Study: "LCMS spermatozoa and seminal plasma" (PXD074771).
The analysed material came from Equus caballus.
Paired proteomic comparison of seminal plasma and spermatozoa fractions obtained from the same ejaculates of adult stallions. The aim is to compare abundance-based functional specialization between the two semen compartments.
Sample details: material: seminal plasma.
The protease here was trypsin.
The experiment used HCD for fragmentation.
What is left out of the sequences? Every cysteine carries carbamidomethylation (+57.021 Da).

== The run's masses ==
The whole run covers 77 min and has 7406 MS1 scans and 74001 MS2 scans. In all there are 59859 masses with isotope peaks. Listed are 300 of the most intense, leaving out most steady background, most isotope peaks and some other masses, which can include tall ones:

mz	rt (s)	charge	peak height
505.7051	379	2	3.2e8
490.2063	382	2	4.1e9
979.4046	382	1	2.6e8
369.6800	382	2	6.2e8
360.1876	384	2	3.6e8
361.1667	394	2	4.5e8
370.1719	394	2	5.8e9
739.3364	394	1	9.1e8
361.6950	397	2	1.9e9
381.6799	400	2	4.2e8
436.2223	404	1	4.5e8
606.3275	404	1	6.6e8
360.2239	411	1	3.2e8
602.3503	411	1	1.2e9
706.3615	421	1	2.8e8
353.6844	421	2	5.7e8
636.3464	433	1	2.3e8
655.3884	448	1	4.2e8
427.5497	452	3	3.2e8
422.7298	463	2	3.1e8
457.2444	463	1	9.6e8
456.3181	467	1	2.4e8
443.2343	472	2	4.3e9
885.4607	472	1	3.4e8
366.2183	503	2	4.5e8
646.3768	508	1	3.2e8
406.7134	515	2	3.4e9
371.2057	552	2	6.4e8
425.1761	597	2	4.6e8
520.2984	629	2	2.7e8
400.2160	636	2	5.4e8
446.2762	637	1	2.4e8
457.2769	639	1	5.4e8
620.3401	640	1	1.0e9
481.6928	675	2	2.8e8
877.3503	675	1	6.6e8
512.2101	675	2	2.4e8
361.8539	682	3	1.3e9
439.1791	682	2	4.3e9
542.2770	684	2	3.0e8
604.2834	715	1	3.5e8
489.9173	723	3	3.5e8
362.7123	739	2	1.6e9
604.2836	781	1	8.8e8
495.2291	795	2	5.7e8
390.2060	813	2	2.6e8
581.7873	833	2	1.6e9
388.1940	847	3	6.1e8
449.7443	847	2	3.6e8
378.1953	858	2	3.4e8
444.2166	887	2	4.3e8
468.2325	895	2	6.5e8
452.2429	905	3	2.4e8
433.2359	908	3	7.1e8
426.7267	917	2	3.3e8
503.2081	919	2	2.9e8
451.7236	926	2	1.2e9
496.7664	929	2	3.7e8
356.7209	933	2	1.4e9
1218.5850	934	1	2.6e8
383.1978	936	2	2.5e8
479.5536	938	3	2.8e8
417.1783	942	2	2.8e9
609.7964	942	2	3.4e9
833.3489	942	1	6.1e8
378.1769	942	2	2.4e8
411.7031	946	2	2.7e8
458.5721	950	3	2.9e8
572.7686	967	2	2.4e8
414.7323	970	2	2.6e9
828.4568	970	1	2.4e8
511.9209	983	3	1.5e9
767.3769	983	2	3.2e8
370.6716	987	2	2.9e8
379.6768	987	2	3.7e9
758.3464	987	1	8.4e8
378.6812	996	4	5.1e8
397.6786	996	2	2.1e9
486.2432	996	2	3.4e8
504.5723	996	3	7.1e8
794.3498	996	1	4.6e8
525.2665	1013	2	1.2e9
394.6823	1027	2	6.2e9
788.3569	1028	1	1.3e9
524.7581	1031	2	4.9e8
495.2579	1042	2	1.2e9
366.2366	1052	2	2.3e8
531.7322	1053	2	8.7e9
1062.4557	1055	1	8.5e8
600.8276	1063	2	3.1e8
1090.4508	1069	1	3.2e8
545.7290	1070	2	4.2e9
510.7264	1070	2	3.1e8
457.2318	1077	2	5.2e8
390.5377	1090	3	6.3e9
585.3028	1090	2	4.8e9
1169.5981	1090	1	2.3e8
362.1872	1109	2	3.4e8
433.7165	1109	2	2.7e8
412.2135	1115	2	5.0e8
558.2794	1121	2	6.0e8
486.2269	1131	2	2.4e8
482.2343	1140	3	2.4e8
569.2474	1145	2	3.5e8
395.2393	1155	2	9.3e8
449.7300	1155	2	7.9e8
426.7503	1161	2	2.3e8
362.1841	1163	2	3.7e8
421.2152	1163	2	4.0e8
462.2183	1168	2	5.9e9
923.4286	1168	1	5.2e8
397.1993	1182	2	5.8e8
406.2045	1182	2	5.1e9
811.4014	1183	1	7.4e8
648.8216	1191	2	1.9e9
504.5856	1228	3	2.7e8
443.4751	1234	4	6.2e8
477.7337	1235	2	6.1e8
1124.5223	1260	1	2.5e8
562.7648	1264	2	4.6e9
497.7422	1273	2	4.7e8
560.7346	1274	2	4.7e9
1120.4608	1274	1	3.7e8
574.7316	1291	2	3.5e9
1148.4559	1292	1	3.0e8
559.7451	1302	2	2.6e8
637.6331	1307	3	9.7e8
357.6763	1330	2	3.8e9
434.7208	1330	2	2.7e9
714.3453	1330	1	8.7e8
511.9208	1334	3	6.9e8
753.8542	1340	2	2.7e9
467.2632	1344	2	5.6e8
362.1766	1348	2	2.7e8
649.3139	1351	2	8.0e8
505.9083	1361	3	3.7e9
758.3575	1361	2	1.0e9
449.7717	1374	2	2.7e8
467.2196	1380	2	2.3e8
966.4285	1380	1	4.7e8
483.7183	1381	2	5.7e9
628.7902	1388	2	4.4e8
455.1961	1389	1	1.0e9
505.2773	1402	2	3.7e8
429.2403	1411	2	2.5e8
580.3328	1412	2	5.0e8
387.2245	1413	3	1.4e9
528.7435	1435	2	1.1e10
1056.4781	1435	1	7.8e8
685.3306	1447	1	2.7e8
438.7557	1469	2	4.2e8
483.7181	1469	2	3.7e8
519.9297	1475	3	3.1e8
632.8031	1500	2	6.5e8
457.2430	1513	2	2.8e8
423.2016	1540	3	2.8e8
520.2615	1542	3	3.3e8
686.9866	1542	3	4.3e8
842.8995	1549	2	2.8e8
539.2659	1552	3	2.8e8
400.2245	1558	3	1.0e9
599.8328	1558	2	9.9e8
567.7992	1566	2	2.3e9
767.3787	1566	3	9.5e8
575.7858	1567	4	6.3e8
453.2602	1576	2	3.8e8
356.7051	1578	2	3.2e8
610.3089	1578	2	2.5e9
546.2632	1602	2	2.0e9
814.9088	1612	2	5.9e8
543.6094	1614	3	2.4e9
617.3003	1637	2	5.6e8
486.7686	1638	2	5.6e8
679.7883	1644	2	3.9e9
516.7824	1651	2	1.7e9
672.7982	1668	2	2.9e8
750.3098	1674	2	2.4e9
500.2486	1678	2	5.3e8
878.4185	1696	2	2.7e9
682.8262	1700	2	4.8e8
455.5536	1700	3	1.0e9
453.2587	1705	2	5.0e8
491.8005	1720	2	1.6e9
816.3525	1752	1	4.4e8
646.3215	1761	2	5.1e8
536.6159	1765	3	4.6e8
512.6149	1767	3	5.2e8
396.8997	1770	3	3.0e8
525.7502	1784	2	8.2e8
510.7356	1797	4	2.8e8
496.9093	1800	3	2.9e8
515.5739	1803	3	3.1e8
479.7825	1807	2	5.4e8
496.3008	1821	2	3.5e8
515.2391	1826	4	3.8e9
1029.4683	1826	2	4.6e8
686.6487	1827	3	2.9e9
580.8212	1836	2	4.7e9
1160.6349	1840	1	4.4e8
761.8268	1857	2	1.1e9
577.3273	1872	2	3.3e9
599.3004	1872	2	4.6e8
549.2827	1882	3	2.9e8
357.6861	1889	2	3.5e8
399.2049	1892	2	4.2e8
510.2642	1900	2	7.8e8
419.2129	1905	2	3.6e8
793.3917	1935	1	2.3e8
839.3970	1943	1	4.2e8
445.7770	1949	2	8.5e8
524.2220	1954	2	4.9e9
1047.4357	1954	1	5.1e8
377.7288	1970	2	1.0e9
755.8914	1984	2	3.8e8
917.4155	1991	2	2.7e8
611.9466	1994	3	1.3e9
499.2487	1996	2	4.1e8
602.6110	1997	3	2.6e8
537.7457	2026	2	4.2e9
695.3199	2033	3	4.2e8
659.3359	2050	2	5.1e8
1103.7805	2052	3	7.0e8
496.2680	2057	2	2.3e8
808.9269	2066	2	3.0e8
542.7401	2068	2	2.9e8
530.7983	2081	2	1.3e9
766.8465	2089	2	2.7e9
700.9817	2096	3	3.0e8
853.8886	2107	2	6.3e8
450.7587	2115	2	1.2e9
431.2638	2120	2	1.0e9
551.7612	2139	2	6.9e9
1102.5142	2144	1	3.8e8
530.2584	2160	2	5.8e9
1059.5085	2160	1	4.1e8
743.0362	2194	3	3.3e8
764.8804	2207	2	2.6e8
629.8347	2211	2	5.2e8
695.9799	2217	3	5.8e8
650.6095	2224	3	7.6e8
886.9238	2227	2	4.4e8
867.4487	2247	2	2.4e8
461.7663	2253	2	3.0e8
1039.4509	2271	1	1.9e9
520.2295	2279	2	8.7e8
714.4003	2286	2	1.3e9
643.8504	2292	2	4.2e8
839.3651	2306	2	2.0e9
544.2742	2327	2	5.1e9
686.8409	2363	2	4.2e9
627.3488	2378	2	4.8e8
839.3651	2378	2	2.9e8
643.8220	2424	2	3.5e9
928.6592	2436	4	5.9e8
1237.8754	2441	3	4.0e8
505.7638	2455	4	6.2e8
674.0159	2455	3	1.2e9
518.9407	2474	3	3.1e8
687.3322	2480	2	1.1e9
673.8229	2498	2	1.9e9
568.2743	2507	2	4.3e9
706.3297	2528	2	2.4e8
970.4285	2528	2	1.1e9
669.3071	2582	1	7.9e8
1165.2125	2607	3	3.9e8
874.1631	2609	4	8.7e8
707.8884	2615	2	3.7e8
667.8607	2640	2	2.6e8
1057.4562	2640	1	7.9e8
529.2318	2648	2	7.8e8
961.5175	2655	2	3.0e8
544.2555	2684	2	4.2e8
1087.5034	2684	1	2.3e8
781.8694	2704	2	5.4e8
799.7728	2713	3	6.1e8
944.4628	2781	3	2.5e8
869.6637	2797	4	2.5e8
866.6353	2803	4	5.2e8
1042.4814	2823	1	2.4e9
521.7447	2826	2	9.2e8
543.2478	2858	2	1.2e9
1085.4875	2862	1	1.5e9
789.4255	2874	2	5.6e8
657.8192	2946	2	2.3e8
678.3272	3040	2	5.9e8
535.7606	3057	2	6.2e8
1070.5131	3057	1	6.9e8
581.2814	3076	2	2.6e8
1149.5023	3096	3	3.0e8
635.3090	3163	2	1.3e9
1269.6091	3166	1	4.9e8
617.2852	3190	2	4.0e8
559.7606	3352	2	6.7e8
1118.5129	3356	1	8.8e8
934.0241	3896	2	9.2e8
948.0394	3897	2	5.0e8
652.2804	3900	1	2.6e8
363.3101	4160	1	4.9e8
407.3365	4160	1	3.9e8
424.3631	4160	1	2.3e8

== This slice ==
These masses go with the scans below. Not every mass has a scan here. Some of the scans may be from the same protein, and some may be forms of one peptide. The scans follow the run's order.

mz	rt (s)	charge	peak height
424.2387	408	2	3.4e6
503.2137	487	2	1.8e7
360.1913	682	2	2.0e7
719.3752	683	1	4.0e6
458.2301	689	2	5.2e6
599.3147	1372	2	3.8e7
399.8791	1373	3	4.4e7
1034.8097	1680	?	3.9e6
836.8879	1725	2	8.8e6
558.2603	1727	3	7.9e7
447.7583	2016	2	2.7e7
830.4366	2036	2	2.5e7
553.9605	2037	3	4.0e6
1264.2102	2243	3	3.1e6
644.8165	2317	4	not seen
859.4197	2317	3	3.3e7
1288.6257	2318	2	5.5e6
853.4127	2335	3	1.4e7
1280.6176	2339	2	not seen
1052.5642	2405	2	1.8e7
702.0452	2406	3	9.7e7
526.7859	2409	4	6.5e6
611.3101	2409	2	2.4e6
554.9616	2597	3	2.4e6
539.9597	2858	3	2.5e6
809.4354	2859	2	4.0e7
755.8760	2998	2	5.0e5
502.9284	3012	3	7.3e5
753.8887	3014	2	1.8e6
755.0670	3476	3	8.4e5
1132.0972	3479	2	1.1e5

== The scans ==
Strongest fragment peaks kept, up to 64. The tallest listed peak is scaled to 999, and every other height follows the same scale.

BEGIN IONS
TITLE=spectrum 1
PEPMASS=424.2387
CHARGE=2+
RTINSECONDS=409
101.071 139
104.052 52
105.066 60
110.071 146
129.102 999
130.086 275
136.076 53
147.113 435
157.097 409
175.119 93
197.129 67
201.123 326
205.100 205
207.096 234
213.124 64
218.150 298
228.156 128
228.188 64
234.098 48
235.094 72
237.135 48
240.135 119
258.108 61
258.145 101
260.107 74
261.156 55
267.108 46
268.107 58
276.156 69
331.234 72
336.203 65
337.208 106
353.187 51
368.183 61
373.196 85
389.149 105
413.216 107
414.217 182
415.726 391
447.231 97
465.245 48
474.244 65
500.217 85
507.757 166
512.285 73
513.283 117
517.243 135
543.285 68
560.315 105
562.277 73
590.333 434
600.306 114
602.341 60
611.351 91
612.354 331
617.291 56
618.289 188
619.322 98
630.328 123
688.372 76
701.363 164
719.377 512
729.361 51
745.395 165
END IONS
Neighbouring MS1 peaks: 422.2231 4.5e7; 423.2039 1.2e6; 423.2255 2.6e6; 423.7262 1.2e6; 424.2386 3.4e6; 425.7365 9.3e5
Annotated peaks:
m/z 147.113: y1
m/z 218.150: y2
m/z 331.234: y3
m/z 590.333: y6
m/z 719.377: y7
m/z 258.145: b2
m/z 517.243: b5
m/z 630.328: b6
m/z 701.363: b7
m/z 129.102: y1-H2O
m/z 130.086: y1-NH3
m/z 201.123: y2-NH3
m/z 240.135: b2-H2O
m/z 500.217: b5-NH3
m/z 415.726: precursor-NH3^2+
m/z 258.108: internal-EGA
m/z 260.107: internal-GAM
m/z 389.149: internal-EGAM
m/z 104.052: Imm-M
Proposed sequence: KEGAMIAK (99%)

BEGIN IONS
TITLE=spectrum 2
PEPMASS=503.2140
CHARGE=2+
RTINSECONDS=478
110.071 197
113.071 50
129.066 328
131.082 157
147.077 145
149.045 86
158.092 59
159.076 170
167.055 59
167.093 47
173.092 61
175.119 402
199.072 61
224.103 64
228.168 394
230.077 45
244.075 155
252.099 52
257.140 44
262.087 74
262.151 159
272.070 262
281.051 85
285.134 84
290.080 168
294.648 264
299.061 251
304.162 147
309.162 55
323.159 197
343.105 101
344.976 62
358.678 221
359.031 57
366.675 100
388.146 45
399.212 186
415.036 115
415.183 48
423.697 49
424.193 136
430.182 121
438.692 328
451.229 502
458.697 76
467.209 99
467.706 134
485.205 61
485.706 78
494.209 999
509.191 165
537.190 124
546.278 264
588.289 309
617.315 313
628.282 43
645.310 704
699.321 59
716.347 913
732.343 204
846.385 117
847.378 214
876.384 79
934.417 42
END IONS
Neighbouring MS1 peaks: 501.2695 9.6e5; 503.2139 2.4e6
Annotated peaks:
m/z 175.119: y1
m/z 304.162: y2
m/z 451.229: y3
m/z 588.289: y4
m/z 294.648: y4^2+
m/z 645.310: y5
m/z 323.159: y5^2+
m/z 716.347: y6
m/z 358.678: y6^2+
m/z 876.384: y7
m/z 438.692: y7^2+
m/z 290.080: b2
m/z 158.092: y1-NH3
m/z 628.282: y5-NH3
m/z 699.321: y6-NH3
m/z 430.182: y7-NH3^2+
m/z 272.070: b2-H2O
m/z 343.105: b3-H2O
m/z 537.190: b5-H2O
m/z 262.087: a2
m/z 494.209: precursor-H2O^2+
m/z 129.066: internal-AG
m/z 257.140: internal-HF-CO
m/z 285.134: internal-HF
m/z 110.071: Imm-H
Proposed sequence: ECAGHFER (99%)
Likely interfering peptide: ASNDAFHSR (2+, m/z 502.73): b2 159.076, y2 262.151, b4 388.146, y3 399.212, y4 546.278, y5 617.315, y6 732.343, y7 846.385

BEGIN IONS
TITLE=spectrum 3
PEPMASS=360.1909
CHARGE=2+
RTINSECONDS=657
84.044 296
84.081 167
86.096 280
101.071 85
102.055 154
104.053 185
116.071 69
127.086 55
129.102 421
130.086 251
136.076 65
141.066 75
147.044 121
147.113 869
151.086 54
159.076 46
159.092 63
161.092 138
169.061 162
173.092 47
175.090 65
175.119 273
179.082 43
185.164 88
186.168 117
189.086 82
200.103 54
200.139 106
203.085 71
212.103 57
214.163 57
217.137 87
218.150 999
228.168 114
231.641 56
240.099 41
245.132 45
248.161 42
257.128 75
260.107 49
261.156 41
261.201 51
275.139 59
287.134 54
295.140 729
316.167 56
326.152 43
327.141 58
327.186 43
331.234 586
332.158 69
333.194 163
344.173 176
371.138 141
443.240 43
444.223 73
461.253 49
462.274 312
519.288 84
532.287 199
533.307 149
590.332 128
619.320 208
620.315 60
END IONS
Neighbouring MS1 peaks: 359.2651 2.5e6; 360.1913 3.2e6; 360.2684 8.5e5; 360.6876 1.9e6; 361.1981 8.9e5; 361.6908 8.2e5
Against scan 1, this peptide measures about 128.10 Da lighter. Shared peaks include that scan's y1, y2, y3 and y6.
Annotated peaks:
m/z 147.113: y1
m/z 218.150: y2
m/z 331.234: y3
m/z 462.274: y4
m/z 231.641: y4^2+
m/z 533.307: y5
m/z 590.332: y6
m/z 129.102: y1-H2O
m/z 130.086: y1-NH3
m/z 200.139: y2-H2O
m/z 169.061: b2-H2O
m/z 240.099: b3-H2O
m/z 371.138: b4-H2O
m/z 102.055: a1
m/z 159.076: a2
m/z 175.090: internal-AM-CO
m/z 203.085: internal-AM
m/z 217.137: internal-MI-CO
m/z 245.132: internal-MI
m/z 260.107: internal-GAM
m/z 316.167: internal-AMI
m/z 84.044: Imm-E-H2O
m/z 84.081: Imm-K-NH3
m/z 86.096: Imm-L/I
m/z 104.053: Imm-M
Proposed sequence: EGAMIAK (99%)

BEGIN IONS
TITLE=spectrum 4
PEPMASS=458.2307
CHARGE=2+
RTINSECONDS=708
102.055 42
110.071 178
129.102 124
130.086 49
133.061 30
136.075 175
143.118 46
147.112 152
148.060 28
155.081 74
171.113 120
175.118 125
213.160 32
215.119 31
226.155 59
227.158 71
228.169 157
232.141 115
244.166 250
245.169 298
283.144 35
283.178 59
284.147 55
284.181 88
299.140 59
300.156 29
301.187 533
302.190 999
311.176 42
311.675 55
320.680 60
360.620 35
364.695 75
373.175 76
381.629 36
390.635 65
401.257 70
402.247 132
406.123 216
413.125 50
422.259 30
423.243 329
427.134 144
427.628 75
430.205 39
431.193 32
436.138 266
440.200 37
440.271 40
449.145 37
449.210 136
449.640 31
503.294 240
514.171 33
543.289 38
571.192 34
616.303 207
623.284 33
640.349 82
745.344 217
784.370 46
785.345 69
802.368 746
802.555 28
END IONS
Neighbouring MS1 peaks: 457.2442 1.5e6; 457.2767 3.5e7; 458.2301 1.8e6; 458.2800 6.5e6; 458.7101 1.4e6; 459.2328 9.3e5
Annotated peaks:
m/z 148.060: y1
m/z 373.175: y3
m/z 616.303: y5
m/z 745.344: y6
m/z 802.368: y7
m/z 171.113: b2
m/z 300.156: b3
m/z 543.289: b5
m/z 640.349: b6
m/z 320.680: b6^2+
m/z 784.370: y7-H2O
m/z 785.345: y7-NH3
m/z 143.118: a2
m/z 430.205: internal-GESR
m/z 102.055: Imm-E
Proposed sequence: LGESRPQE (99%)

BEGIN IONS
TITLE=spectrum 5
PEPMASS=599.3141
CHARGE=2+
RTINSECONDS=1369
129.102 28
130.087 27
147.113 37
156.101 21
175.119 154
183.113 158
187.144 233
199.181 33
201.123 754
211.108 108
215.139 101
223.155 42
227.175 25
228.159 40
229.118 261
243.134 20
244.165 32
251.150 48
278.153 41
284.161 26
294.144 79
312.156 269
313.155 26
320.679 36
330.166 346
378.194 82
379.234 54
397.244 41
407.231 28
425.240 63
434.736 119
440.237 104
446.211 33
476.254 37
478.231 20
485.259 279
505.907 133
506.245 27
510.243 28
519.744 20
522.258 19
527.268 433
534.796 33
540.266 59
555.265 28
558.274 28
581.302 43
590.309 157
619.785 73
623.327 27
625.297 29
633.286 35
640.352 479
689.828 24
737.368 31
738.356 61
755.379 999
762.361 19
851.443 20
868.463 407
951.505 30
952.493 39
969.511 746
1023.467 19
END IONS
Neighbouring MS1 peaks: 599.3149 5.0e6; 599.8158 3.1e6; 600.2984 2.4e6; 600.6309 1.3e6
Annotated peaks:
m/z 175.119: y1
m/z 440.237: y3
m/z 527.268: y4
m/z 640.352: y5
m/z 320.679: y5^2+
m/z 755.379: y6
m/z 378.194: y6^2+
m/z 868.463: y7
m/z 434.736: y7^2+
m/z 969.511: y8
m/z 485.259: y8^2+
m/z 534.796: y9^2+
m/z 229.118: b2
m/z 330.166: b3
m/z 558.274: b5
m/z 510.243: y4-NH3
m/z 623.327: y5-NH3
m/z 737.368: y6-H2O
m/z 738.356: y6-NH3
m/z 851.443: y7-NH3
m/z 951.505: y8-H2O
m/z 952.493: y8-NH3
m/z 476.254: y8-H2O^2+
m/z 211.108: b2-H2O
m/z 312.156: b3-H2O
m/z 425.240: b4-H2O
m/z 540.266: b5-H2O
m/z 201.123: a2
m/z 590.309: precursor-H2O^2+
m/z 187.144: internal-TL-CO
m/z 215.139: internal-TL
Proposed sequence: EVTLDLSQHR (99%)

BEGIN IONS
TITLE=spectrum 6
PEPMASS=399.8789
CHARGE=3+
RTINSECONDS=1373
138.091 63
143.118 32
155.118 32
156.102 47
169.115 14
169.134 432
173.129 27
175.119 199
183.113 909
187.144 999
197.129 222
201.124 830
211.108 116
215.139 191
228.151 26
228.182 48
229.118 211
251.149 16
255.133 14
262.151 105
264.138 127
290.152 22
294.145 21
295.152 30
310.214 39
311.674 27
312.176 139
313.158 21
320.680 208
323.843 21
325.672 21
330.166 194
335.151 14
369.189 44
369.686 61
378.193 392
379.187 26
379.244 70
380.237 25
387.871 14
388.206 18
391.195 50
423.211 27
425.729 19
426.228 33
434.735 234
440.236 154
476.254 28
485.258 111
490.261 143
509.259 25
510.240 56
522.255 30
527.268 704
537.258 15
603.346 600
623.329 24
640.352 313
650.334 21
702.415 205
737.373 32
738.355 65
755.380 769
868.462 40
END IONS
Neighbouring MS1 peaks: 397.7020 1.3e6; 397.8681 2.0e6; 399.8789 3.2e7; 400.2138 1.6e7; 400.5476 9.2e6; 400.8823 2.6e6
Same neutral mass as scan 5, at another charge and at about the same time. Recurring here: that scan's y4, y5, y5^2+, y6, y6^2+, y7, y7^2+ and y8^2+.
Annotated peaks:
m/z 175.119: y1
m/z 312.176: y2
m/z 440.236: y3
m/z 527.268: y4
m/z 264.138: y4^2+
m/z 640.352: y5
m/z 320.680: y5^2+
m/z 755.380: y6
m/z 378.193: y6^2+
m/z 868.462: y7
m/z 434.735: y7^2+
m/z 485.258: y8^2+
m/z 323.843: y8^3+
m/z 229.118: b2
m/z 330.166: b3
m/z 295.152: y2-NH3
m/z 423.211: y3-NH3
m/z 509.259: y4-H2O
m/z 510.240: y4-NH3
m/z 255.133: y4-H2O^2+
m/z 623.329: y5-NH3
m/z 311.674: y5-H2O^2+
m/z 737.373: y6-H2O
m/z 738.355: y6-NH3
m/z 369.189: y6-H2O^2+
m/z 425.729: y7-H2O^2+
m/z 476.254: y8-H2O^2+
m/z 211.108: b2-H2O
m/z 201.124: a2
m/z 187.144: internal-TL-CO
m/z 197.129: internal-TL-H2O
m/z 215.139: internal-TL
Proposed sequence: EVTLDLSQHR (99%)

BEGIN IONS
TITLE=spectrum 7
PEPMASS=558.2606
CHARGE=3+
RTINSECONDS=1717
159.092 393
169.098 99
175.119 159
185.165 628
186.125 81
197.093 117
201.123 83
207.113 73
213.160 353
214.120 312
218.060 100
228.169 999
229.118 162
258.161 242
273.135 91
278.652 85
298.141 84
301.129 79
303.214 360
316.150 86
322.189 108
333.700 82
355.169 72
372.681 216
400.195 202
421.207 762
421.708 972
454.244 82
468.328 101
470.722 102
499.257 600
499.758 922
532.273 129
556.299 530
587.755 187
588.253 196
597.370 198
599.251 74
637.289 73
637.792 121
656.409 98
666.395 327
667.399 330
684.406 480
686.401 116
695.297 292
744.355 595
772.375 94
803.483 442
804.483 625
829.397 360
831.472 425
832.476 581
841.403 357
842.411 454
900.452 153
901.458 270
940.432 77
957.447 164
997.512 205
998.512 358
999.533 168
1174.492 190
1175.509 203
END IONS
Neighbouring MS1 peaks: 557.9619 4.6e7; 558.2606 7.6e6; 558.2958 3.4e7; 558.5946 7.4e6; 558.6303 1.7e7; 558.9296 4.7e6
Annotated peaks:
m/z 175.119: y1
m/z 322.189: y2
m/z 278.652: y4^2+
m/z 772.375: y6
m/z 829.397: y7
m/z 957.447: y8
m/z 1174.492: y10
m/z 587.755: y10^2+
m/z 637.289: y11^2+
m/z 214.120: b2
m/z 400.195: b3
m/z 499.257: b4
m/z 556.299: b5
m/z 940.432: y8-NH3
m/z 470.722: y8-NH3^2+
m/z 197.093: b2-NH3
m/z 186.125: a2
m/z 159.092: Imm-W
m/z 588.253: y10^2+ isotope
Proposed sequence: VNWVGCQGSEPHFR (99%)

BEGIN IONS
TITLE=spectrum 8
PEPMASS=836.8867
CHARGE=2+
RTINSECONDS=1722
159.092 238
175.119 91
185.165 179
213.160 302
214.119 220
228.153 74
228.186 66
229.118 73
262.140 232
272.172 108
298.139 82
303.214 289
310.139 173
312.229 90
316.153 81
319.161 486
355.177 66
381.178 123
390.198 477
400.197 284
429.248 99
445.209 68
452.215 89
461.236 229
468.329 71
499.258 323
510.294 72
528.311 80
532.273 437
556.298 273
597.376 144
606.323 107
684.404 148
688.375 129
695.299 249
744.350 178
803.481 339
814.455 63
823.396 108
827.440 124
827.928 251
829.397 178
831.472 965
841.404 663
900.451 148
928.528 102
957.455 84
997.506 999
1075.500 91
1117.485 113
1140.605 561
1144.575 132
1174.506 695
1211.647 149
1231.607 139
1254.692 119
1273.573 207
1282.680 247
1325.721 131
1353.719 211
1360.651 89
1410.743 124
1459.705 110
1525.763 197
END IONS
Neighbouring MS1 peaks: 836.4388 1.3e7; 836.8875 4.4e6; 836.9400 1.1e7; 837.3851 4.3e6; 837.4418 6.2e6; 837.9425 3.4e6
The same neutral mass as scan 7, at another charge and at about the same time. Shared peaks include scan 7's b2, b3, y1, y7, y8 and y10.
Annotated peaks:
m/z 175.119: y1
m/z 829.397: y7
m/z 957.455: y8
m/z 1174.506: y10
m/z 1273.573: y11
m/z 214.119: b2
m/z 400.197: b3
m/z 1117.485: b10
m/z 159.092: Imm-W
Proposed sequence: VNWVGCQGSEPHFR (99%)

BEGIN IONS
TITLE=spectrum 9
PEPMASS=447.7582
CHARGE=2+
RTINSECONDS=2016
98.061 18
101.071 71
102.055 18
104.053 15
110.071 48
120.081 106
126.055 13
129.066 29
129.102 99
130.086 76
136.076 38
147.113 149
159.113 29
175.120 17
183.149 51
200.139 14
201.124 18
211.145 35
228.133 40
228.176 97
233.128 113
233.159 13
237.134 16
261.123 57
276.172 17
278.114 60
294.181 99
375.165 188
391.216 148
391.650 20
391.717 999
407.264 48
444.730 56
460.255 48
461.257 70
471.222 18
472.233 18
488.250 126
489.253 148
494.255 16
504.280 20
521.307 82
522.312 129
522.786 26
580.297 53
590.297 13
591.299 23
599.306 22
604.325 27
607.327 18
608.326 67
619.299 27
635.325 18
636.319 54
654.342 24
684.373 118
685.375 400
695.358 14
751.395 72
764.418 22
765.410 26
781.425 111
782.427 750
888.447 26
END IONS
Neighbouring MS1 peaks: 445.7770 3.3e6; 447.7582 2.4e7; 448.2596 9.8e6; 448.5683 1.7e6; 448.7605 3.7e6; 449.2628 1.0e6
Annotated peaks:
m/z 147.113: y1
m/z 294.181: y2
m/z 407.264: y3
m/z 521.307: y4
m/z 684.373: y5
m/z 781.425: y6
m/z 391.216: y6^2+
m/z 211.145: b2
m/z 488.250: b4
m/z 129.102: y1-H2O
m/z 130.086: y1-NH3
m/z 276.172: y2-H2O
m/z 504.280: y4-NH3
m/z 471.222: b4-NH3
m/z 183.149: a2
m/z 460.255: a4
m/z 375.165: internal-PYN
m/z 120.081: Imm-F
m/z 136.076: Imm-Y
Proposed sequence: IPYNLFK (99%)

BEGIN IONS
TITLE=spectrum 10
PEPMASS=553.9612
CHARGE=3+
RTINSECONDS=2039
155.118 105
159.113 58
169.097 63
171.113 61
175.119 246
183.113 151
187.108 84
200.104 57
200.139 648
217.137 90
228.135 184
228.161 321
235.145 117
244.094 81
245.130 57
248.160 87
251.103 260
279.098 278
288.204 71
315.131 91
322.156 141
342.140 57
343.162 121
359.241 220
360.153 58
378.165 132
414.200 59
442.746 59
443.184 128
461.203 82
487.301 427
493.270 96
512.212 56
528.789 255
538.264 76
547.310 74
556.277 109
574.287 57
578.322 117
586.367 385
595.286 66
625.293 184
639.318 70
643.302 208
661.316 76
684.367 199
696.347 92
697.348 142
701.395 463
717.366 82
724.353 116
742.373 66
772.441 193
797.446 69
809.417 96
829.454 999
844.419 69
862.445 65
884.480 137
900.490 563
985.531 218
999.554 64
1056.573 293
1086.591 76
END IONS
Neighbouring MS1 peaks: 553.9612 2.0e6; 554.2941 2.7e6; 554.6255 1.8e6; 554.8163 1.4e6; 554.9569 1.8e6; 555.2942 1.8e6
Annotated peaks:
m/z 175.119: y1
m/z 288.204: y2
m/z 359.241: y3
m/z 487.301: y4
m/z 586.367: y5
m/z 701.395: y6
m/z 829.454: y8
m/z 900.490: y9
m/z 999.554: y10
m/z 1086.591: y11
m/z 360.153: b5
m/z 461.203: b6
m/z 574.287: b7
m/z 661.316: b8
m/z 684.367: y6-NH3
m/z 342.140: b5-H2O
m/z 556.277: b7-H2O
m/z 643.302: b8-H2O
m/z 742.373: b9-H2O
m/z 159.113: internal-SV-CO
m/z 169.097: internal-SV-H2O
m/z 171.113: internal-VA
m/z 187.108: internal-SV
m/z 200.104: internal-QA
m/z 244.094: internal-GAD
m/z 315.131: internal-AGAD
m/z 414.200: internal-ADVQ
Proposed sequence: SGSGATLSVAGADVQALR (99%)
Likely interfering peptide: NLDYVATSIHEAVTK (3+, m/z 554.29): b2 228.135, y2 248.160, b3 343.162, y5 547.310, y8 884.480, y9 985.531, y10 1056.573

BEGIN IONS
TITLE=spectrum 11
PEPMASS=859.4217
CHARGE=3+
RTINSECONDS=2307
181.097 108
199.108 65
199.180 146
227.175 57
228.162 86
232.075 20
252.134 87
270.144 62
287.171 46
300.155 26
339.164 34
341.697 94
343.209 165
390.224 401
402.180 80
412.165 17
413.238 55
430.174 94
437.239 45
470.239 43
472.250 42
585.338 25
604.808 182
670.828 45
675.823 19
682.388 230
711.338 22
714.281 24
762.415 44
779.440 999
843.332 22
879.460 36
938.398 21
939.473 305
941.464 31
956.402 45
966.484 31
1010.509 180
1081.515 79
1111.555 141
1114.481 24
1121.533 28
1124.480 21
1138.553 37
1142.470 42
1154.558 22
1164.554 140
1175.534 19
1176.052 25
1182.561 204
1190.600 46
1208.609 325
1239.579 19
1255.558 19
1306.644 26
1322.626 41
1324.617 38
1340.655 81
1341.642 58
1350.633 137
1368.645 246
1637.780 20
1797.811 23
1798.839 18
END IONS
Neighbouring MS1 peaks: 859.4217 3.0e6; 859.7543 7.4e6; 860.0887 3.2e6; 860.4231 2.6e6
Annotated peaks:
m/z 343.209: y3
m/z 472.250: y4
m/z 585.338: y5
m/z 682.388: y6
m/z 341.697: y6^2+
m/z 779.440: y7
m/z 390.224: y7^2+
m/z 939.473: y8
m/z 470.239: y8^2+
m/z 1010.509: y9
m/z 1111.555: y10
m/z 1208.609: y11
m/z 604.808: y11^2+
m/z 1175.534: y21^2+
m/z 227.175: b2
m/z 413.238: b4
m/z 879.460: b8
m/z 966.484: b9
m/z 1081.515: b10
m/z 1182.561: b11
m/z 1368.645: b12
m/z 1637.780: b15
m/z 1797.811: b16
m/z 762.415: y7-NH3
m/z 1190.600: y11-H2O
m/z 1164.554: b11-H2O
m/z 1350.633: b12-H2O
m/z 675.823: b12-H2O^2+
m/z 199.180: a2
m/z 1340.655: a12
m/z 181.097: internal-PT-H2O
m/z 199.108: internal-PT
m/z 232.075: internal-AC
m/z 252.134: internal-PTA-H2O
m/z 270.144: internal-PTA
m/z 300.155: internal-IDA
m/z 430.174: internal-PTAC
m/z 437.239: internal-PPLE
Proposed sequence: LIDALESHSDTWPTACPPLEPAR (99%)

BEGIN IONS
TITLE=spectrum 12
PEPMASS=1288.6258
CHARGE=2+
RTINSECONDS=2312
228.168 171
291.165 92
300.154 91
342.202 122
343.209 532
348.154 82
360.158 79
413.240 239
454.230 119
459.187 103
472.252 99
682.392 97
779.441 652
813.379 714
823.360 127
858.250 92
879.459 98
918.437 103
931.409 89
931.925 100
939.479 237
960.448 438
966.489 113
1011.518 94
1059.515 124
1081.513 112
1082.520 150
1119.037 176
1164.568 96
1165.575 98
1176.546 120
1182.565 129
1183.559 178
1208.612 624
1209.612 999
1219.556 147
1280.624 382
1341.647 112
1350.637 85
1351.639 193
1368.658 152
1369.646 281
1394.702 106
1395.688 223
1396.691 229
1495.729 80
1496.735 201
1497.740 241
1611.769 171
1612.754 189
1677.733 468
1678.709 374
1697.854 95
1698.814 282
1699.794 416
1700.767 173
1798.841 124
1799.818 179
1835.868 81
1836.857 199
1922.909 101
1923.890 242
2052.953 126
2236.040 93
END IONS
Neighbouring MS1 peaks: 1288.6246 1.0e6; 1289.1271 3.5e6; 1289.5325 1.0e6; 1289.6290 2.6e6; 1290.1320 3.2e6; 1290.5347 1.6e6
Same neutral mass as scan 11, at another charge and at about the same time. The peaks in common include scan 11's b11, b12, y3, y4, y6, y7, y8 and y11.
Annotated peaks:
m/z 343.209: y3
m/z 472.252: y4
m/z 682.392: y6
m/z 779.441: y7
m/z 939.479: y8
m/z 1208.612: y11
m/z 1394.702: y12
m/z 1495.729: y13
m/z 1082.520: y19^2+
m/z 342.202: b3
m/z 413.240: b4
m/z 879.459: b8
m/z 966.489: b9
m/z 1081.513: b10
m/z 1182.565: b11
m/z 1368.658: b12
m/z 1350.637: b12-H2O
m/z 300.154: internal-IDA
m/z 1183.559: b11 isotope
Proposed sequence: LIDALESHSDTWPTACPPLEPAR (99%)

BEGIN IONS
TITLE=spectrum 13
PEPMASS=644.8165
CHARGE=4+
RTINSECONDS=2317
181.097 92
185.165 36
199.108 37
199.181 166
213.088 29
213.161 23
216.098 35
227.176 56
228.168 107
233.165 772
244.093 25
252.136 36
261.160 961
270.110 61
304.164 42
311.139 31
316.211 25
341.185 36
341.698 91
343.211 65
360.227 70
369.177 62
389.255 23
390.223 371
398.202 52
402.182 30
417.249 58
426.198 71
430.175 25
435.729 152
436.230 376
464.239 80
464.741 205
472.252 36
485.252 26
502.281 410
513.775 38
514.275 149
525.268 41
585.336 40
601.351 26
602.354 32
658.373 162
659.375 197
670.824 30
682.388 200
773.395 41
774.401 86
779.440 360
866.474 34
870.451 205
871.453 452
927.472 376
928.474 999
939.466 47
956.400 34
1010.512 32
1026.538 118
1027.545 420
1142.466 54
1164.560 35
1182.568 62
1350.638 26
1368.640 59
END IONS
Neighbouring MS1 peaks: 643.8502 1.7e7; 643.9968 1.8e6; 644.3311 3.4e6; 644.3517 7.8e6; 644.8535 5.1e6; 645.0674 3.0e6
The same neutral mass as scan 12, at another charge and at about the same time. Shared peaks include scan 12's b11, b12, y3, y4, y6, y7 and y8.
Annotated peaks:
m/z 343.211: y3
m/z 472.252: y4
m/z 585.336: y5
m/z 682.388: y6
m/z 341.698: y6^2+
m/z 779.440: y7
m/z 390.223: y7^2+
m/z 939.466: y8
m/z 1010.512: y9
m/z 227.176: b2
m/z 1182.568: b11
m/z 1368.640: b12
m/z 1164.560: b11-H2O
m/z 1350.638: b12-H2O
m/z 199.181: a2
Proposed sequence: LIDALESHSDTWPTACPPLEPAR (90%)
Likely interfering peptide: FLVGPDGVPVMR (2+, m/z 643.85): b2 261.160, b3 360.227, b4 417.249, y4 502.281, y5 601.351, y6 658.373, y7 773.395, y8 870.451, y9 927.472, y10 1026.538

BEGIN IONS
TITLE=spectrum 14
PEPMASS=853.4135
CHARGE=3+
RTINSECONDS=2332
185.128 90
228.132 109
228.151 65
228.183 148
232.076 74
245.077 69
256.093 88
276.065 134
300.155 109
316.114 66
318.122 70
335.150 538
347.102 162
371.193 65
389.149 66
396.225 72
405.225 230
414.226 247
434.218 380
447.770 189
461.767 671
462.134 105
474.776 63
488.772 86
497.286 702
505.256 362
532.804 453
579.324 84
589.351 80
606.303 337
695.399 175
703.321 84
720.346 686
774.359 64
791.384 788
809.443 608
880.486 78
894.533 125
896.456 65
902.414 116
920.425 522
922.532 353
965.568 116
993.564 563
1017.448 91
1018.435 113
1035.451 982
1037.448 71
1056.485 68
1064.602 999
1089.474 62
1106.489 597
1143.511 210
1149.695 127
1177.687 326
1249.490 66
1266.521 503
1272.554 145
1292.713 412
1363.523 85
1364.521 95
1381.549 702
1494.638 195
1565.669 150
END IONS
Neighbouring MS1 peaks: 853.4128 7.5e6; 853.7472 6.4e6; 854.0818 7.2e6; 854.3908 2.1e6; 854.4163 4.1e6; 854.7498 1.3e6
Annotated peaks:
m/z 335.150: y2
m/z 434.218: y3
m/z 505.256: y4
m/z 606.303: y5
m/z 720.346: y6
m/z 791.384: y7
m/z 920.425: y8
m/z 1035.451: y9
m/z 1106.489: y10
m/z 1266.521: y11
m/z 1381.549: y12
m/z 1494.638: y13
m/z 1565.669: y14
m/z 414.226: b3
m/z 695.399: b6
m/z 809.443: b7
m/z 405.225: b7^2+
m/z 922.532: b8
m/z 461.767: b8^2+
m/z 993.564: b9
m/z 497.286: b9^2+
m/z 1064.602: b10
m/z 532.804: b10^2+
m/z 1177.687: b11
m/z 589.351: b11^2+
m/z 1292.713: b12
m/z 318.122: y2-NH3
m/z 703.321: y6-NH3
m/z 774.359: y7-NH3
m/z 902.414: y8-H2O
m/z 1017.448: y9-H2O
m/z 1018.435: y9-NH3
m/z 1249.490: y11-NH3
m/z 1364.521: y12-NH3
m/z 488.772: b9-NH3^2+
m/z 894.533: a8
m/z 965.568: a9
m/z 1149.695: a11
m/z 185.128: internal-AL
m/z 232.076: internal-CA
m/z 245.077: internal-DE
m/z 276.065: internal-DC
m/z 300.155: internal-ALD
m/z 316.114: internal-ADE
m/z 347.102: internal-DCA
m/z 371.193: internal-AALD
m/z 389.149: internal-LDC
m/z 396.225: internal-PALN
Proposed sequence: AWRPALNLAALDCADEANTAVCR (99%)

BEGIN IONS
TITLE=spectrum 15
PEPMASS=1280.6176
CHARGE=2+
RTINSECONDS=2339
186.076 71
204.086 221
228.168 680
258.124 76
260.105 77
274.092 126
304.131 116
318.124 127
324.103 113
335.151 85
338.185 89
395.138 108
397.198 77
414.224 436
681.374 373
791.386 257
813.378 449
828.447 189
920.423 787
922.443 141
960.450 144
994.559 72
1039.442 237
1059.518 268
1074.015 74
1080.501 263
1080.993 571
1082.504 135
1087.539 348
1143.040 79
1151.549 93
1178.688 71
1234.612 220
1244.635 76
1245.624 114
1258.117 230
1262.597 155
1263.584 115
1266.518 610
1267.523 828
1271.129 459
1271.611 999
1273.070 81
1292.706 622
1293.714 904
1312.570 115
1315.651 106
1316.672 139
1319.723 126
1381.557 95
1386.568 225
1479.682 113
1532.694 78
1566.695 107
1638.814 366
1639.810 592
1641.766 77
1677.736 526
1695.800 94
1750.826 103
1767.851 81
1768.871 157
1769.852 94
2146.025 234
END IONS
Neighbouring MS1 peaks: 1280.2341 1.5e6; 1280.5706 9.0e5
Annotated peaks:
m/z 335.151: y2
m/z 791.386: y7
m/z 920.423: y8
m/z 1266.518: y11
m/z 1381.557: y12
m/z 258.124: b2
m/z 414.224: b3
m/z 1292.706: b12
m/z 1638.814: b15
m/z 1767.851: b16
m/z 318.124: y2-NH3
m/z 397.198: b3-NH3
m/z 1750.826: b16-NH3
m/z 1267.523: y11 isotope
m/z 1293.714: b12 isotope
m/z 1639.810: b15 isotope
Proposed sequence: AWRPALNLAALDCADEANTAVCR at M+2 (90%)

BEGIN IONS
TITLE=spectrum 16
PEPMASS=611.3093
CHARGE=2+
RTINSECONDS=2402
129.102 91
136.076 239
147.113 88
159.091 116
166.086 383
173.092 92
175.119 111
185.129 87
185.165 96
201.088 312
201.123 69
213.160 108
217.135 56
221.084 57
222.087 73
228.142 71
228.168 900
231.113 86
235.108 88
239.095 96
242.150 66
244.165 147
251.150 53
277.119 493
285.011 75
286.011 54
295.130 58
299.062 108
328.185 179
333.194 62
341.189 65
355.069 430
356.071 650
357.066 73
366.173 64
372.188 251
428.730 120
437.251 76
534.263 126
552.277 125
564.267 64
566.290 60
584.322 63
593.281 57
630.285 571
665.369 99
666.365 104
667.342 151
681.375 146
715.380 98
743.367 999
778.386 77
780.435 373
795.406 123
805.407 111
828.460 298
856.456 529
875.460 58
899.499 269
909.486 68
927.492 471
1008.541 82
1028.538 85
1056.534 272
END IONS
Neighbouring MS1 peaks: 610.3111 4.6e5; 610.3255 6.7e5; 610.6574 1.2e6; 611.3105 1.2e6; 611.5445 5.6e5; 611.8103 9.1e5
Annotated peaks:
m/z 166.086: y1
m/z 295.130: y2
m/z 630.285: b6
m/z 743.367: b7
m/z 372.188: b7^2+
m/z 856.456: b8
m/z 428.730: b8^2+
m/z 927.492: b9
m/z 1056.534: b10
m/z 277.119: y2-H2O
m/z 909.486: b9-H2O
m/z 828.460: a8
m/z 899.499: a9
m/z 1028.538: a10
Proposed sequence: RDTGAELLAEF (99%)

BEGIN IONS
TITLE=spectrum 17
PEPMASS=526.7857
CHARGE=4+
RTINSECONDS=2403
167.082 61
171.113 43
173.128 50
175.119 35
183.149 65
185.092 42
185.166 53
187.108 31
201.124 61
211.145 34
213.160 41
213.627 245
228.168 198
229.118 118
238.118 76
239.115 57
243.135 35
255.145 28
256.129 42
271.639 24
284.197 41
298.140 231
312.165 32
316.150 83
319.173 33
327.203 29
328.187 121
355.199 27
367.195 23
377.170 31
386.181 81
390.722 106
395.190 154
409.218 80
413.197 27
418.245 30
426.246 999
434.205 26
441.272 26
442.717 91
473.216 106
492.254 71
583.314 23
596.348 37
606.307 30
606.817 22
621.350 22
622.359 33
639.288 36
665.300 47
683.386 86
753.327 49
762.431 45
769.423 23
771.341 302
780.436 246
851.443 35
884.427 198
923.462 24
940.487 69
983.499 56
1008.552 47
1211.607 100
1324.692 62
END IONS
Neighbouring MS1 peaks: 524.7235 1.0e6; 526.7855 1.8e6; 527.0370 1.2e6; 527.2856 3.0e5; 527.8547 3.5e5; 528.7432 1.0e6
Annotated peaks:
m/z 175.119: y1
m/z 426.246: y4
m/z 213.627: y4^2+
m/z 596.348: y6
m/z 683.386: y7
m/z 780.436: y8
m/z 390.722: y8^2+
m/z 1008.552: y10
m/z 239.115: b2
m/z 386.181: b3
m/z 473.216: b4
m/z 771.341: b7
m/z 884.427: b8
m/z 442.717: b8^2+
m/z 983.499: b9
m/z 492.254: b9^2+
m/z 1211.607: b11
m/z 606.307: b11^2+
m/z 1324.692: b12
m/z 255.145: y2-NH3
m/z 312.165: y3-NH3
m/z 409.218: y4-NH3
m/z 762.431: y8-H2O
m/z 639.288: b6-H2O
m/z 753.327: b7-H2O
m/z 377.170: b7-H2O^2+
m/z 434.205: b8-NH3^2+
m/z 167.082: internal-SP-H2O
m/z 171.113: internal-AV
m/z 183.149: internal-LP-CO
m/z 185.092: internal-SP
m/z 185.166: internal-IV-CO
m/z 201.124: internal-LD-CO
m/z 211.145: internal-LP
m/z 213.160: internal-IV
m/z 229.118: internal-LD
m/z 238.118: internal-PSA-H2O
m/z 256.129: internal-PSA
m/z 327.203: internal-NIV
m/z 328.187: internal-VLD
m/z 355.199: internal-PSAV
m/z 441.272: internal-IVLD
Proposed sequence: THFSPSNIVLDLPSAVPGPR (99%)

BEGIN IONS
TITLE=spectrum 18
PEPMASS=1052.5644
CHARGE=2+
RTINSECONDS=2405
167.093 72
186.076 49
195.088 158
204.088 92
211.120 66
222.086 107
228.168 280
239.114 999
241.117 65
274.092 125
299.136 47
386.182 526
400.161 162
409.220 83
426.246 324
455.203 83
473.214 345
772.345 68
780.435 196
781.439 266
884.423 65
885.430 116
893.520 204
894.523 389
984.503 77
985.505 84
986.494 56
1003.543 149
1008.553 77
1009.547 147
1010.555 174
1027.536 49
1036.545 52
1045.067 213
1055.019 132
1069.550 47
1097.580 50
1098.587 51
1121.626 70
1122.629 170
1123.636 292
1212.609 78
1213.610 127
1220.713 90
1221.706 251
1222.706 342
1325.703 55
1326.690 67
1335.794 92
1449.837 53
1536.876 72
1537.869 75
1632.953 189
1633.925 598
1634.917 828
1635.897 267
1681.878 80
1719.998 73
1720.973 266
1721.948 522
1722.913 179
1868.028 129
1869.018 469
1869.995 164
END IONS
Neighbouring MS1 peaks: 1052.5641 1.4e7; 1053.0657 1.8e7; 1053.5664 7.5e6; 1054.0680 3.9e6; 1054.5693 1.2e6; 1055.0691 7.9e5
The same neutral mass as scan 17, at another charge and at about the same time. Recurring here: that scan's b2, b3, b4, b8, y4, y8 and y10.
Annotated peaks:
m/z 426.246: y4
m/z 780.435: y8
m/z 893.520: y9
m/z 1008.553: y10
m/z 1121.626: y11
m/z 239.114: b2
m/z 386.182: b3
m/z 473.214: b4
m/z 884.423: b8
m/z 409.220: y4-NH3
m/z 455.203: b4-H2O
m/z 211.120: a2
m/z 299.136: internal-PSN
Proposed sequence: THFSPSNIVLDLPSAVPGPR (90%)

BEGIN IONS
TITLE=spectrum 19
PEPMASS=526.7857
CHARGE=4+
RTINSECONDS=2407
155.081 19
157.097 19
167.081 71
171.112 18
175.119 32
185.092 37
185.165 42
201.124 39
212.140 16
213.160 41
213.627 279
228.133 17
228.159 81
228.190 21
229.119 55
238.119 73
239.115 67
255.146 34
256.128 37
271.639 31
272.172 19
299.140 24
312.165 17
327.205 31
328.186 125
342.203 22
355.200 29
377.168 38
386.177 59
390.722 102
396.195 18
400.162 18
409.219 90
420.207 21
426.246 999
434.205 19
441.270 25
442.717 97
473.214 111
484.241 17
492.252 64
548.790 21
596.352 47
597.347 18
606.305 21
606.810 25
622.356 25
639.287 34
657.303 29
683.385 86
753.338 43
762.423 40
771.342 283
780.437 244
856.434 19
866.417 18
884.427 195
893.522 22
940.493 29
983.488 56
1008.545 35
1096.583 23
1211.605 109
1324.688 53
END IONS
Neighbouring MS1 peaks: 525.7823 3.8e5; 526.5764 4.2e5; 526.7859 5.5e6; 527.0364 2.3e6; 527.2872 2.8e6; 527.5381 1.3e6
Same precursor as scan 17 and at about the same time. The peaks in common include scan 17's y1, y4, y4^2+, y6, y7, y8, y8^2+ and y10.
Annotated peaks:
m/z 175.119: y1
m/z 272.172: y2
m/z 426.246: y4
m/z 213.627: y4^2+
m/z 596.352: y6
m/z 683.385: y7
m/z 780.437: y8
m/z 390.722: y8^2+
m/z 893.522: y9
m/z 1008.545: y10
m/z 239.115: b2
m/z 473.214: b4
m/z 657.303: b6
m/z 771.342: b7
m/z 884.427: b8
m/z 442.717: b8^2+
m/z 983.488: b9
m/z 492.252: b9^2+
m/z 1096.583: b10
m/z 548.790: b10^2+
m/z 1211.605: b11
m/z 606.305: b11^2+
m/z 1324.688: b12
m/z 255.146: y2-NH3
m/z 312.165: y3-NH3
m/z 409.219: y4-NH3
m/z 762.423: y8-H2O
m/z 639.287: b6-H2O
m/z 753.338: b7-H2O
m/z 377.168: b7-H2O^2+
m/z 866.417: b8-H2O
m/z 434.205: b8-NH3^2+
m/z 856.434: a8
m/z 155.081: internal-PG
m/z 157.097: internal-SP-CO
m/z 167.081: internal-SP-H2O
m/z 171.112: internal-AV
m/z 185.092: internal-SP
m/z 185.165: internal-IV-CO
m/z 201.124: internal-LD-CO
m/z 213.160: internal-IV
m/z 228.133: internal-NI
m/z 229.119: internal-LD
m/z 238.119: internal-PSA-H2O
m/z 256.128: internal-PSA
m/z 327.205: internal-NIV
m/z 328.186: internal-VLD
m/z 342.203: internal-LDL
m/z 355.200: internal-PSAV
m/z 441.270: internal-IVLD
m/z 606.810: b11^2+ isotope
Proposed sequence: THFSPSNIVLDLPSAVPGPR (99%)

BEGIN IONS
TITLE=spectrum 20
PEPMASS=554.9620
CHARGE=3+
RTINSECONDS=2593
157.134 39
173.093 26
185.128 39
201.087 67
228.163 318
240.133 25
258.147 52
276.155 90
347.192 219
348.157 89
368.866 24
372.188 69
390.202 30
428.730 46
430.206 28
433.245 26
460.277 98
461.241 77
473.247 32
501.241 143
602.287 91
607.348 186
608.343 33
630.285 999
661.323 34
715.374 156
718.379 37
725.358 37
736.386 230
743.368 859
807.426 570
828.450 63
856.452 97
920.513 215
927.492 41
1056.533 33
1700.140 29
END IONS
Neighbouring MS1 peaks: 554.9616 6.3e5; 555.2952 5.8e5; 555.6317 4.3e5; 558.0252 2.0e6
Against scan 16, this peptide measures about 441.26 Da heavier. The peaks in common include scan 16's b6, b7, b7^2+, b8, b8^2+, b9 and b10. Moved by the same mass: scan 16's y1 to 607.348 (y5 here), y2 to 736.386 (y6 here).
Annotated peaks:
m/z 276.155: y2
m/z 347.192: y3
m/z 460.277: y4
m/z 607.348: y5
m/z 736.386: y6
m/z 807.426: y7
m/z 920.513: y8
m/z 430.206: b4
m/z 501.241: b5
m/z 630.285: b6
m/z 743.368: b7
m/z 372.188: b7^2+
m/z 856.452: b8
m/z 428.730: b8^2+
m/z 927.492: b9
m/z 1056.533: b10
m/z 258.147: y2-H2O
m/z 718.379: y6-H2O
m/z 725.358: b7-H2O
m/z 473.247: a5
m/z 602.287: a6
m/z 715.374: a7
m/z 157.134: internal-LA-CO
m/z 173.093: internal-AE-CO
m/z 185.128: internal-LA
m/z 201.087: internal-AE
m/z 348.157: internal-AEF
m/z 390.202: internal-EFL
m/z 461.241: internal-LAEF
Proposed sequence: RDTGAELLAEFLAEK (99%)

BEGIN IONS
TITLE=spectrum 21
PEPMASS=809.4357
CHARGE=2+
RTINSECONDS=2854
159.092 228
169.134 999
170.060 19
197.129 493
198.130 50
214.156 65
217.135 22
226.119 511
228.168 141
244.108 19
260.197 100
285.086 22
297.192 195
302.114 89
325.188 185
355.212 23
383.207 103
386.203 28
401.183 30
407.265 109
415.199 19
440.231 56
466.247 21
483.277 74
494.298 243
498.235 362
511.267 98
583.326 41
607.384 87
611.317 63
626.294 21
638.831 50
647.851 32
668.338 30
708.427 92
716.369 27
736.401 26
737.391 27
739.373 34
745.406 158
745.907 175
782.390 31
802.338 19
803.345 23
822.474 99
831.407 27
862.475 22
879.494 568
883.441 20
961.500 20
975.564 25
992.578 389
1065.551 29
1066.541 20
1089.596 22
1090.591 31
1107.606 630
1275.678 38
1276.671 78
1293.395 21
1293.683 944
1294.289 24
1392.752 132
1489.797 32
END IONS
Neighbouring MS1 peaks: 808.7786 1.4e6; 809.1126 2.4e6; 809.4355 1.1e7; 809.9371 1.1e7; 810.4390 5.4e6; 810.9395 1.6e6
Annotated peaks:
m/z 260.197: y2
m/z 407.265: y3
m/z 494.298: y4
m/z 607.384: y5
m/z 708.427: y6
m/z 822.474: y7
m/z 879.494: y8
m/z 992.578: y9
m/z 1107.606: y10
m/z 1293.683: y11
m/z 1392.752: y12
m/z 1489.797: y13
m/z 745.406: y13^2+
m/z 226.119: b3
m/z 325.188: b4
m/z 511.267: b5
m/z 626.294: b6
m/z 739.373: b7
m/z 1089.596: y10-H2O
m/z 1275.678: y11-H2O
m/z 638.831: y11-NH3^2+
m/z 736.401: y13-H2O^2+
m/z 297.192: a4
m/z 169.134: internal-PV-CO
m/z 197.129: internal-PV
m/z 302.114: internal-WD
m/z 383.207: internal-PVW
m/z 386.203: internal-LGNT
m/z 401.183: internal-VWD
m/z 415.199: internal-WDL
m/z 498.235: internal-PVWD
m/z 611.317: internal-PVWDL
m/z 668.338: internal-PVWDLG
m/z 159.092: Imm-W
m/z 198.130: internal-PV isotope
m/z 745.907: y13^2+ isotope
Proposed sequence: GAPVWDLGNTLSFLK (99%)

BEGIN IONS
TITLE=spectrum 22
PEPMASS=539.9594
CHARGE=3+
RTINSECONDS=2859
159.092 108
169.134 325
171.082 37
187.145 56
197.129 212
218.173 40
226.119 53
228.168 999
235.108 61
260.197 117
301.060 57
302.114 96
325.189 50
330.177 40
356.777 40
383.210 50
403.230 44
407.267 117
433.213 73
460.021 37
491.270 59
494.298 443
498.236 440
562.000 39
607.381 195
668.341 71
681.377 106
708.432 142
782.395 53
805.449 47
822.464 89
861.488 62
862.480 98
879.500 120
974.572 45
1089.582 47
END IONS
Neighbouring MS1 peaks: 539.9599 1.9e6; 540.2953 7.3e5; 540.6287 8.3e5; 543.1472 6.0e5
Same neutral mass as scan 21, at another charge and at about the same time. Recurring here: that scan's b4, y2, y3, y4, y5, y6, y7 and y8.
Annotated peaks:
m/z 260.197: y2
m/z 407.267: y3
m/z 494.298: y4
m/z 607.381: y5
m/z 708.432: y6
m/z 822.464: y7
m/z 879.500: y8
m/z 226.119: b3
m/z 325.189: b4
m/z 805.449: y7-NH3
m/z 403.230: y7-NH3^2+
m/z 861.488: y8-H2O
m/z 862.480: y8-NH3
m/z 974.572: y9-H2O
m/z 1089.582: y10-H2O
m/z 383.210: internal-PVW
m/z 498.236: internal-PVWD
m/z 668.341: internal-PVWDLG
m/z 159.092: Imm-W
Proposed sequence: GAPVWDLGNTLSFLK (99%)

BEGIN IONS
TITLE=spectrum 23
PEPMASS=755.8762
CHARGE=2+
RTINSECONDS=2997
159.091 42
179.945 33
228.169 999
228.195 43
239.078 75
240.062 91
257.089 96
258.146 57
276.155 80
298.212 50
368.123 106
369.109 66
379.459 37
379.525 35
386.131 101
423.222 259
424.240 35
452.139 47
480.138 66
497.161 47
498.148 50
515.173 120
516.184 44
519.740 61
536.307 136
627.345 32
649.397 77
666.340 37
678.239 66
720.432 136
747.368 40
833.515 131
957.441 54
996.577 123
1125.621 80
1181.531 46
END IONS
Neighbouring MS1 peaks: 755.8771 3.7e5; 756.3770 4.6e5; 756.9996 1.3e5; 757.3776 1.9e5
Annotated peaks:
m/z 276.155: y2
m/z 423.222: y3
m/z 536.307: y4
m/z 649.397: y5
m/z 720.432: y6
m/z 833.515: y7
m/z 996.577: y8
m/z 1125.621: y9
m/z 257.089: b2
m/z 386.131: b3
m/z 515.173: b4
m/z 678.239: b5
m/z 258.146: y2-H2O
m/z 239.078: b2-H2O
m/z 240.062: b2-NH3
m/z 368.123: b3-H2O
m/z 369.109: b3-NH3
m/z 497.161: b4-H2O
m/z 498.148: b4-NH3
m/z 957.441: b8-H2O
m/z 747.368: precursor-NH3^2+
m/z 298.212: internal-LAL
Proposed sequence: (fo)-NNEEYLALIFEK (65%)

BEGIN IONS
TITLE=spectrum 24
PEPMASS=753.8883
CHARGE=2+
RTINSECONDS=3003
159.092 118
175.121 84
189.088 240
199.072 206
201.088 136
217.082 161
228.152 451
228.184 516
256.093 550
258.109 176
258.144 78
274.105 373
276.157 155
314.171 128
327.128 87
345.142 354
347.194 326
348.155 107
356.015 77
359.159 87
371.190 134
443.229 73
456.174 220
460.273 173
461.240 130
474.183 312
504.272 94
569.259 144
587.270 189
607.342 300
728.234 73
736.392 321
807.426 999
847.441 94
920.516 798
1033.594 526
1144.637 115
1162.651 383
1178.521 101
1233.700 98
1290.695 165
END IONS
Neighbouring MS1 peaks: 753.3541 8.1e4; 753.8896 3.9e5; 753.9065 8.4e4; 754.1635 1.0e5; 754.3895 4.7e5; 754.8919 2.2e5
Against scan 20, the neutral mass is about 156.10 Da lighter. Shared peaks include scan 20's y2, y3, y4, y5, y6, y7 and y8. Shifted by that mass: that scan's b4 to 274.105 (b3 here), b5 to 345.142 (b4 here), b6 to 474.183 (b5 here), b7 to 587.270 (b6 here).
Annotated peaks:
m/z 276.157: y2
m/z 347.194: y3
m/z 460.273: y4
m/z 607.342: y5
m/z 736.392: y6
m/z 807.426: y7
m/z 920.516: y8
m/z 1033.594: y9
m/z 1162.651: y10
m/z 1290.695: y12
m/z 217.082: b2
m/z 274.105: b3
m/z 345.142: b4
m/z 474.183: b5
m/z 587.270: b6
m/z 258.144: y2-H2O
m/z 1144.637: y10-H2O
m/z 199.072: b2-H2O
m/z 256.093: b3-H2O
m/z 327.128: b4-H2O
m/z 456.174: b5-H2O
m/z 569.259: b6-H2O
m/z 189.088: a2
m/z 201.088: internal-AE
m/z 258.109: internal-GAE
m/z 314.171: internal-AEL
m/z 348.155: internal-AEF
m/z 359.159: internal-TGAE
m/z 461.240: internal-LAEF
Proposed sequence: DTGAELLAEFLAEK (99%)

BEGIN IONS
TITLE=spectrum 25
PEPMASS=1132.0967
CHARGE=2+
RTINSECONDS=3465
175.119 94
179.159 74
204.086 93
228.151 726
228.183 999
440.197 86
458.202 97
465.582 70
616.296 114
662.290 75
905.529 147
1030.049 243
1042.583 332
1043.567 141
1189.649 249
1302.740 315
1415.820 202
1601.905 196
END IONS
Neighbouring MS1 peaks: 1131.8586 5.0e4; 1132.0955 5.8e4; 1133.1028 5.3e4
Annotated peaks:
m/z 175.119: y1
m/z 905.529: y8
m/z 1042.583: y9
m/z 1189.649: y10
m/z 1302.740: y11
m/z 1415.820: y12
m/z 1601.905: y13
m/z 1030.049: y17^2+
m/z 662.290: b6
Proposed sequence: GFPCSLWILFHFLTVQAAR (90%)

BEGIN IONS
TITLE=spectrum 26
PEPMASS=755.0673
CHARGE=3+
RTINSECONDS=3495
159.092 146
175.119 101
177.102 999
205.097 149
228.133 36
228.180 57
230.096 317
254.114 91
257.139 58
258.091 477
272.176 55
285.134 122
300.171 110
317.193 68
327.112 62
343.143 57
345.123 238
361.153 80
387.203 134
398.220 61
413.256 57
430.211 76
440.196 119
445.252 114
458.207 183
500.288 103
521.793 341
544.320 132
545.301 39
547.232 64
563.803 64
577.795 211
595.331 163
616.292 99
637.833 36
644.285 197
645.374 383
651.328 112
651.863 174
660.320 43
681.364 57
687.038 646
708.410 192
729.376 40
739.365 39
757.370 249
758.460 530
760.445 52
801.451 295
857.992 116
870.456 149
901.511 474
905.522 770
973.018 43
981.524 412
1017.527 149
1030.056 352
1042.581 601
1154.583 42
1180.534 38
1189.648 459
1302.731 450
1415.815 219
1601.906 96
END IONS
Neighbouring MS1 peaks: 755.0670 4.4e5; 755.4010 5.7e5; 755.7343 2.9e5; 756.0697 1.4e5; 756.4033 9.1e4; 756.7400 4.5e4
Same neutral mass as scan 25, in a different charge state and at about the same time. The peaks in common include scan 25's y1, y8, y9, y10, y11, y12, y13 and y17^2+.
Annotated peaks:
m/z 175.119: y1
m/z 317.193: y3
m/z 445.252: y4
m/z 544.320: y5
m/z 645.374: y6
m/z 758.460: y7
m/z 905.522: y8
m/z 1042.581: y9
m/z 521.793: y9^2+
m/z 1189.648: y10
m/z 595.331: y10^2+
m/z 1302.731: y11
m/z 1415.815: y12
m/z 708.410: y12^2+
m/z 1601.906: y13
m/z 801.451: y13^2+
m/z 857.992: y14^2+
m/z 901.511: y15^2+
m/z 981.524: y16^2+
m/z 1030.056: y17^2+
m/z 687.038: y17^3+
m/z 205.097: b2
m/z 973.018: y16-NH3^2+
m/z 644.285: b6-H2O
m/z 177.102: a2
m/z 228.133: internal-VQ
m/z 230.096: internal-PC-CO
m/z 257.139: internal-FH-CO
m/z 258.091: internal-PC
m/z 272.176: internal-LW-CO
m/z 285.134: internal-FH
m/z 300.171: internal-LW
m/z 327.112: internal-PCS-H2O
m/z 343.143: internal-CSL-H2O
m/z 345.123: internal-PCS
m/z 361.153: internal-CSL
m/z 387.203: internal-SLW
m/z 398.220: internal-LFH
m/z 413.256: internal-LWI
m/z 458.207: internal-PCSL
m/z 500.288: internal-SLWI
m/z 547.232: internal-CSLW
m/z 757.370: internal-PCSLWI
m/z 159.092: Imm-W
Proposed sequence: GFPCSLWILFHFLTVQAAR (99%)

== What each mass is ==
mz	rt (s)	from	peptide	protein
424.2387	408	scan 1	KEGAMIAK	QSOX1
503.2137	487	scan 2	ECAGHFER	QSOX1
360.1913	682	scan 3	EGAMIAK	QSOX1
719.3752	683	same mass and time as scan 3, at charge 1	EGAMIAK	QSOX1
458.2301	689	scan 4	LGESRPQE	QSOX1
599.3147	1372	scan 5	EVTLDLSQHR	QSOX1
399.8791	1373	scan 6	EVTLDLSQHR	QSOX1
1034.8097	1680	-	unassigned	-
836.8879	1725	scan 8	VNWVGCQGSEPHFR	QSOX1
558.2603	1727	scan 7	VNWVGCQGSEPHFR	QSOX1
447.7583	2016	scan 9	IPYNLFK	QSOX1
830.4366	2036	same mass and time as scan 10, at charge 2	SGSGATLSVAGADVQALR	QSOX1
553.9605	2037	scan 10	SGSGATLSVAGADVQALR	QSOX1
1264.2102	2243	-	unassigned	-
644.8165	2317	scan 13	LIDALESHSDTWPTACPPLEPAR	QSOX1
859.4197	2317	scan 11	LIDALESHSDTWPTACPPLEPAR	QSOX1
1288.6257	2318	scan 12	LIDALESHSDTWPTACPPLEPAR	QSOX1
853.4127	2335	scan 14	AWRPALNLAALDCADEANTAVCR	QSOX1
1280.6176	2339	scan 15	AWRPALNLAALDCADEANTAVCR at M+2	QSOX1
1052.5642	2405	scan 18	THFSPSNIVLDLPSAVPGPR	QSOX1
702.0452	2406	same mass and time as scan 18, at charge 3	THFSPSNIVLDLPSAVPGPR	QSOX1
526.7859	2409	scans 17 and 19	THFSPSNIVLDLPSAVPGPR	QSOX1
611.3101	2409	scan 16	RDTGAELLAEF	QSOX1
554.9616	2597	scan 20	RDTGAELLAEFLAEK	QSOX1
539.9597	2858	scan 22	GAPVWDLGNTLSFLK	QSOX1
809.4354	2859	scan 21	GAPVWDLGNTLSFLK	QSOX1
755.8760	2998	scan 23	(fo)-NNEEYLALIFEK (uncertain)	QSOX1, if the peptide is right
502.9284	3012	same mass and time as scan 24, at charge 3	DTGAELLAEFLAEK	QSOX1
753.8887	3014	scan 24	DTGAELLAEFLAEK	QSOX1
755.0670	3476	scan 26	GFPCSLWILFHFLTVQAAR	QSOX1
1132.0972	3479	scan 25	GFPCSLWILFHFLTVQAAR	QSOX1

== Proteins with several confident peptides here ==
- Scans 1, 2, 3, 4, 5, 6, 7, 8, 9, 10, 11, 12, 13, 14, 15, 16, 17, 18, 19, 20, 21, 22, 24, 25 and 26: 16 peptides of Sulfhydryl oxidase (QSOX1, A0A9L0S1K0). These scans cover residues 97-119, 138-155, 158-180, 210-219, 374-380, 387-394, 396-428, 459-466, 526-560, 612-619 and 659-673 of its 761 residues. Scan 23 may belong here too.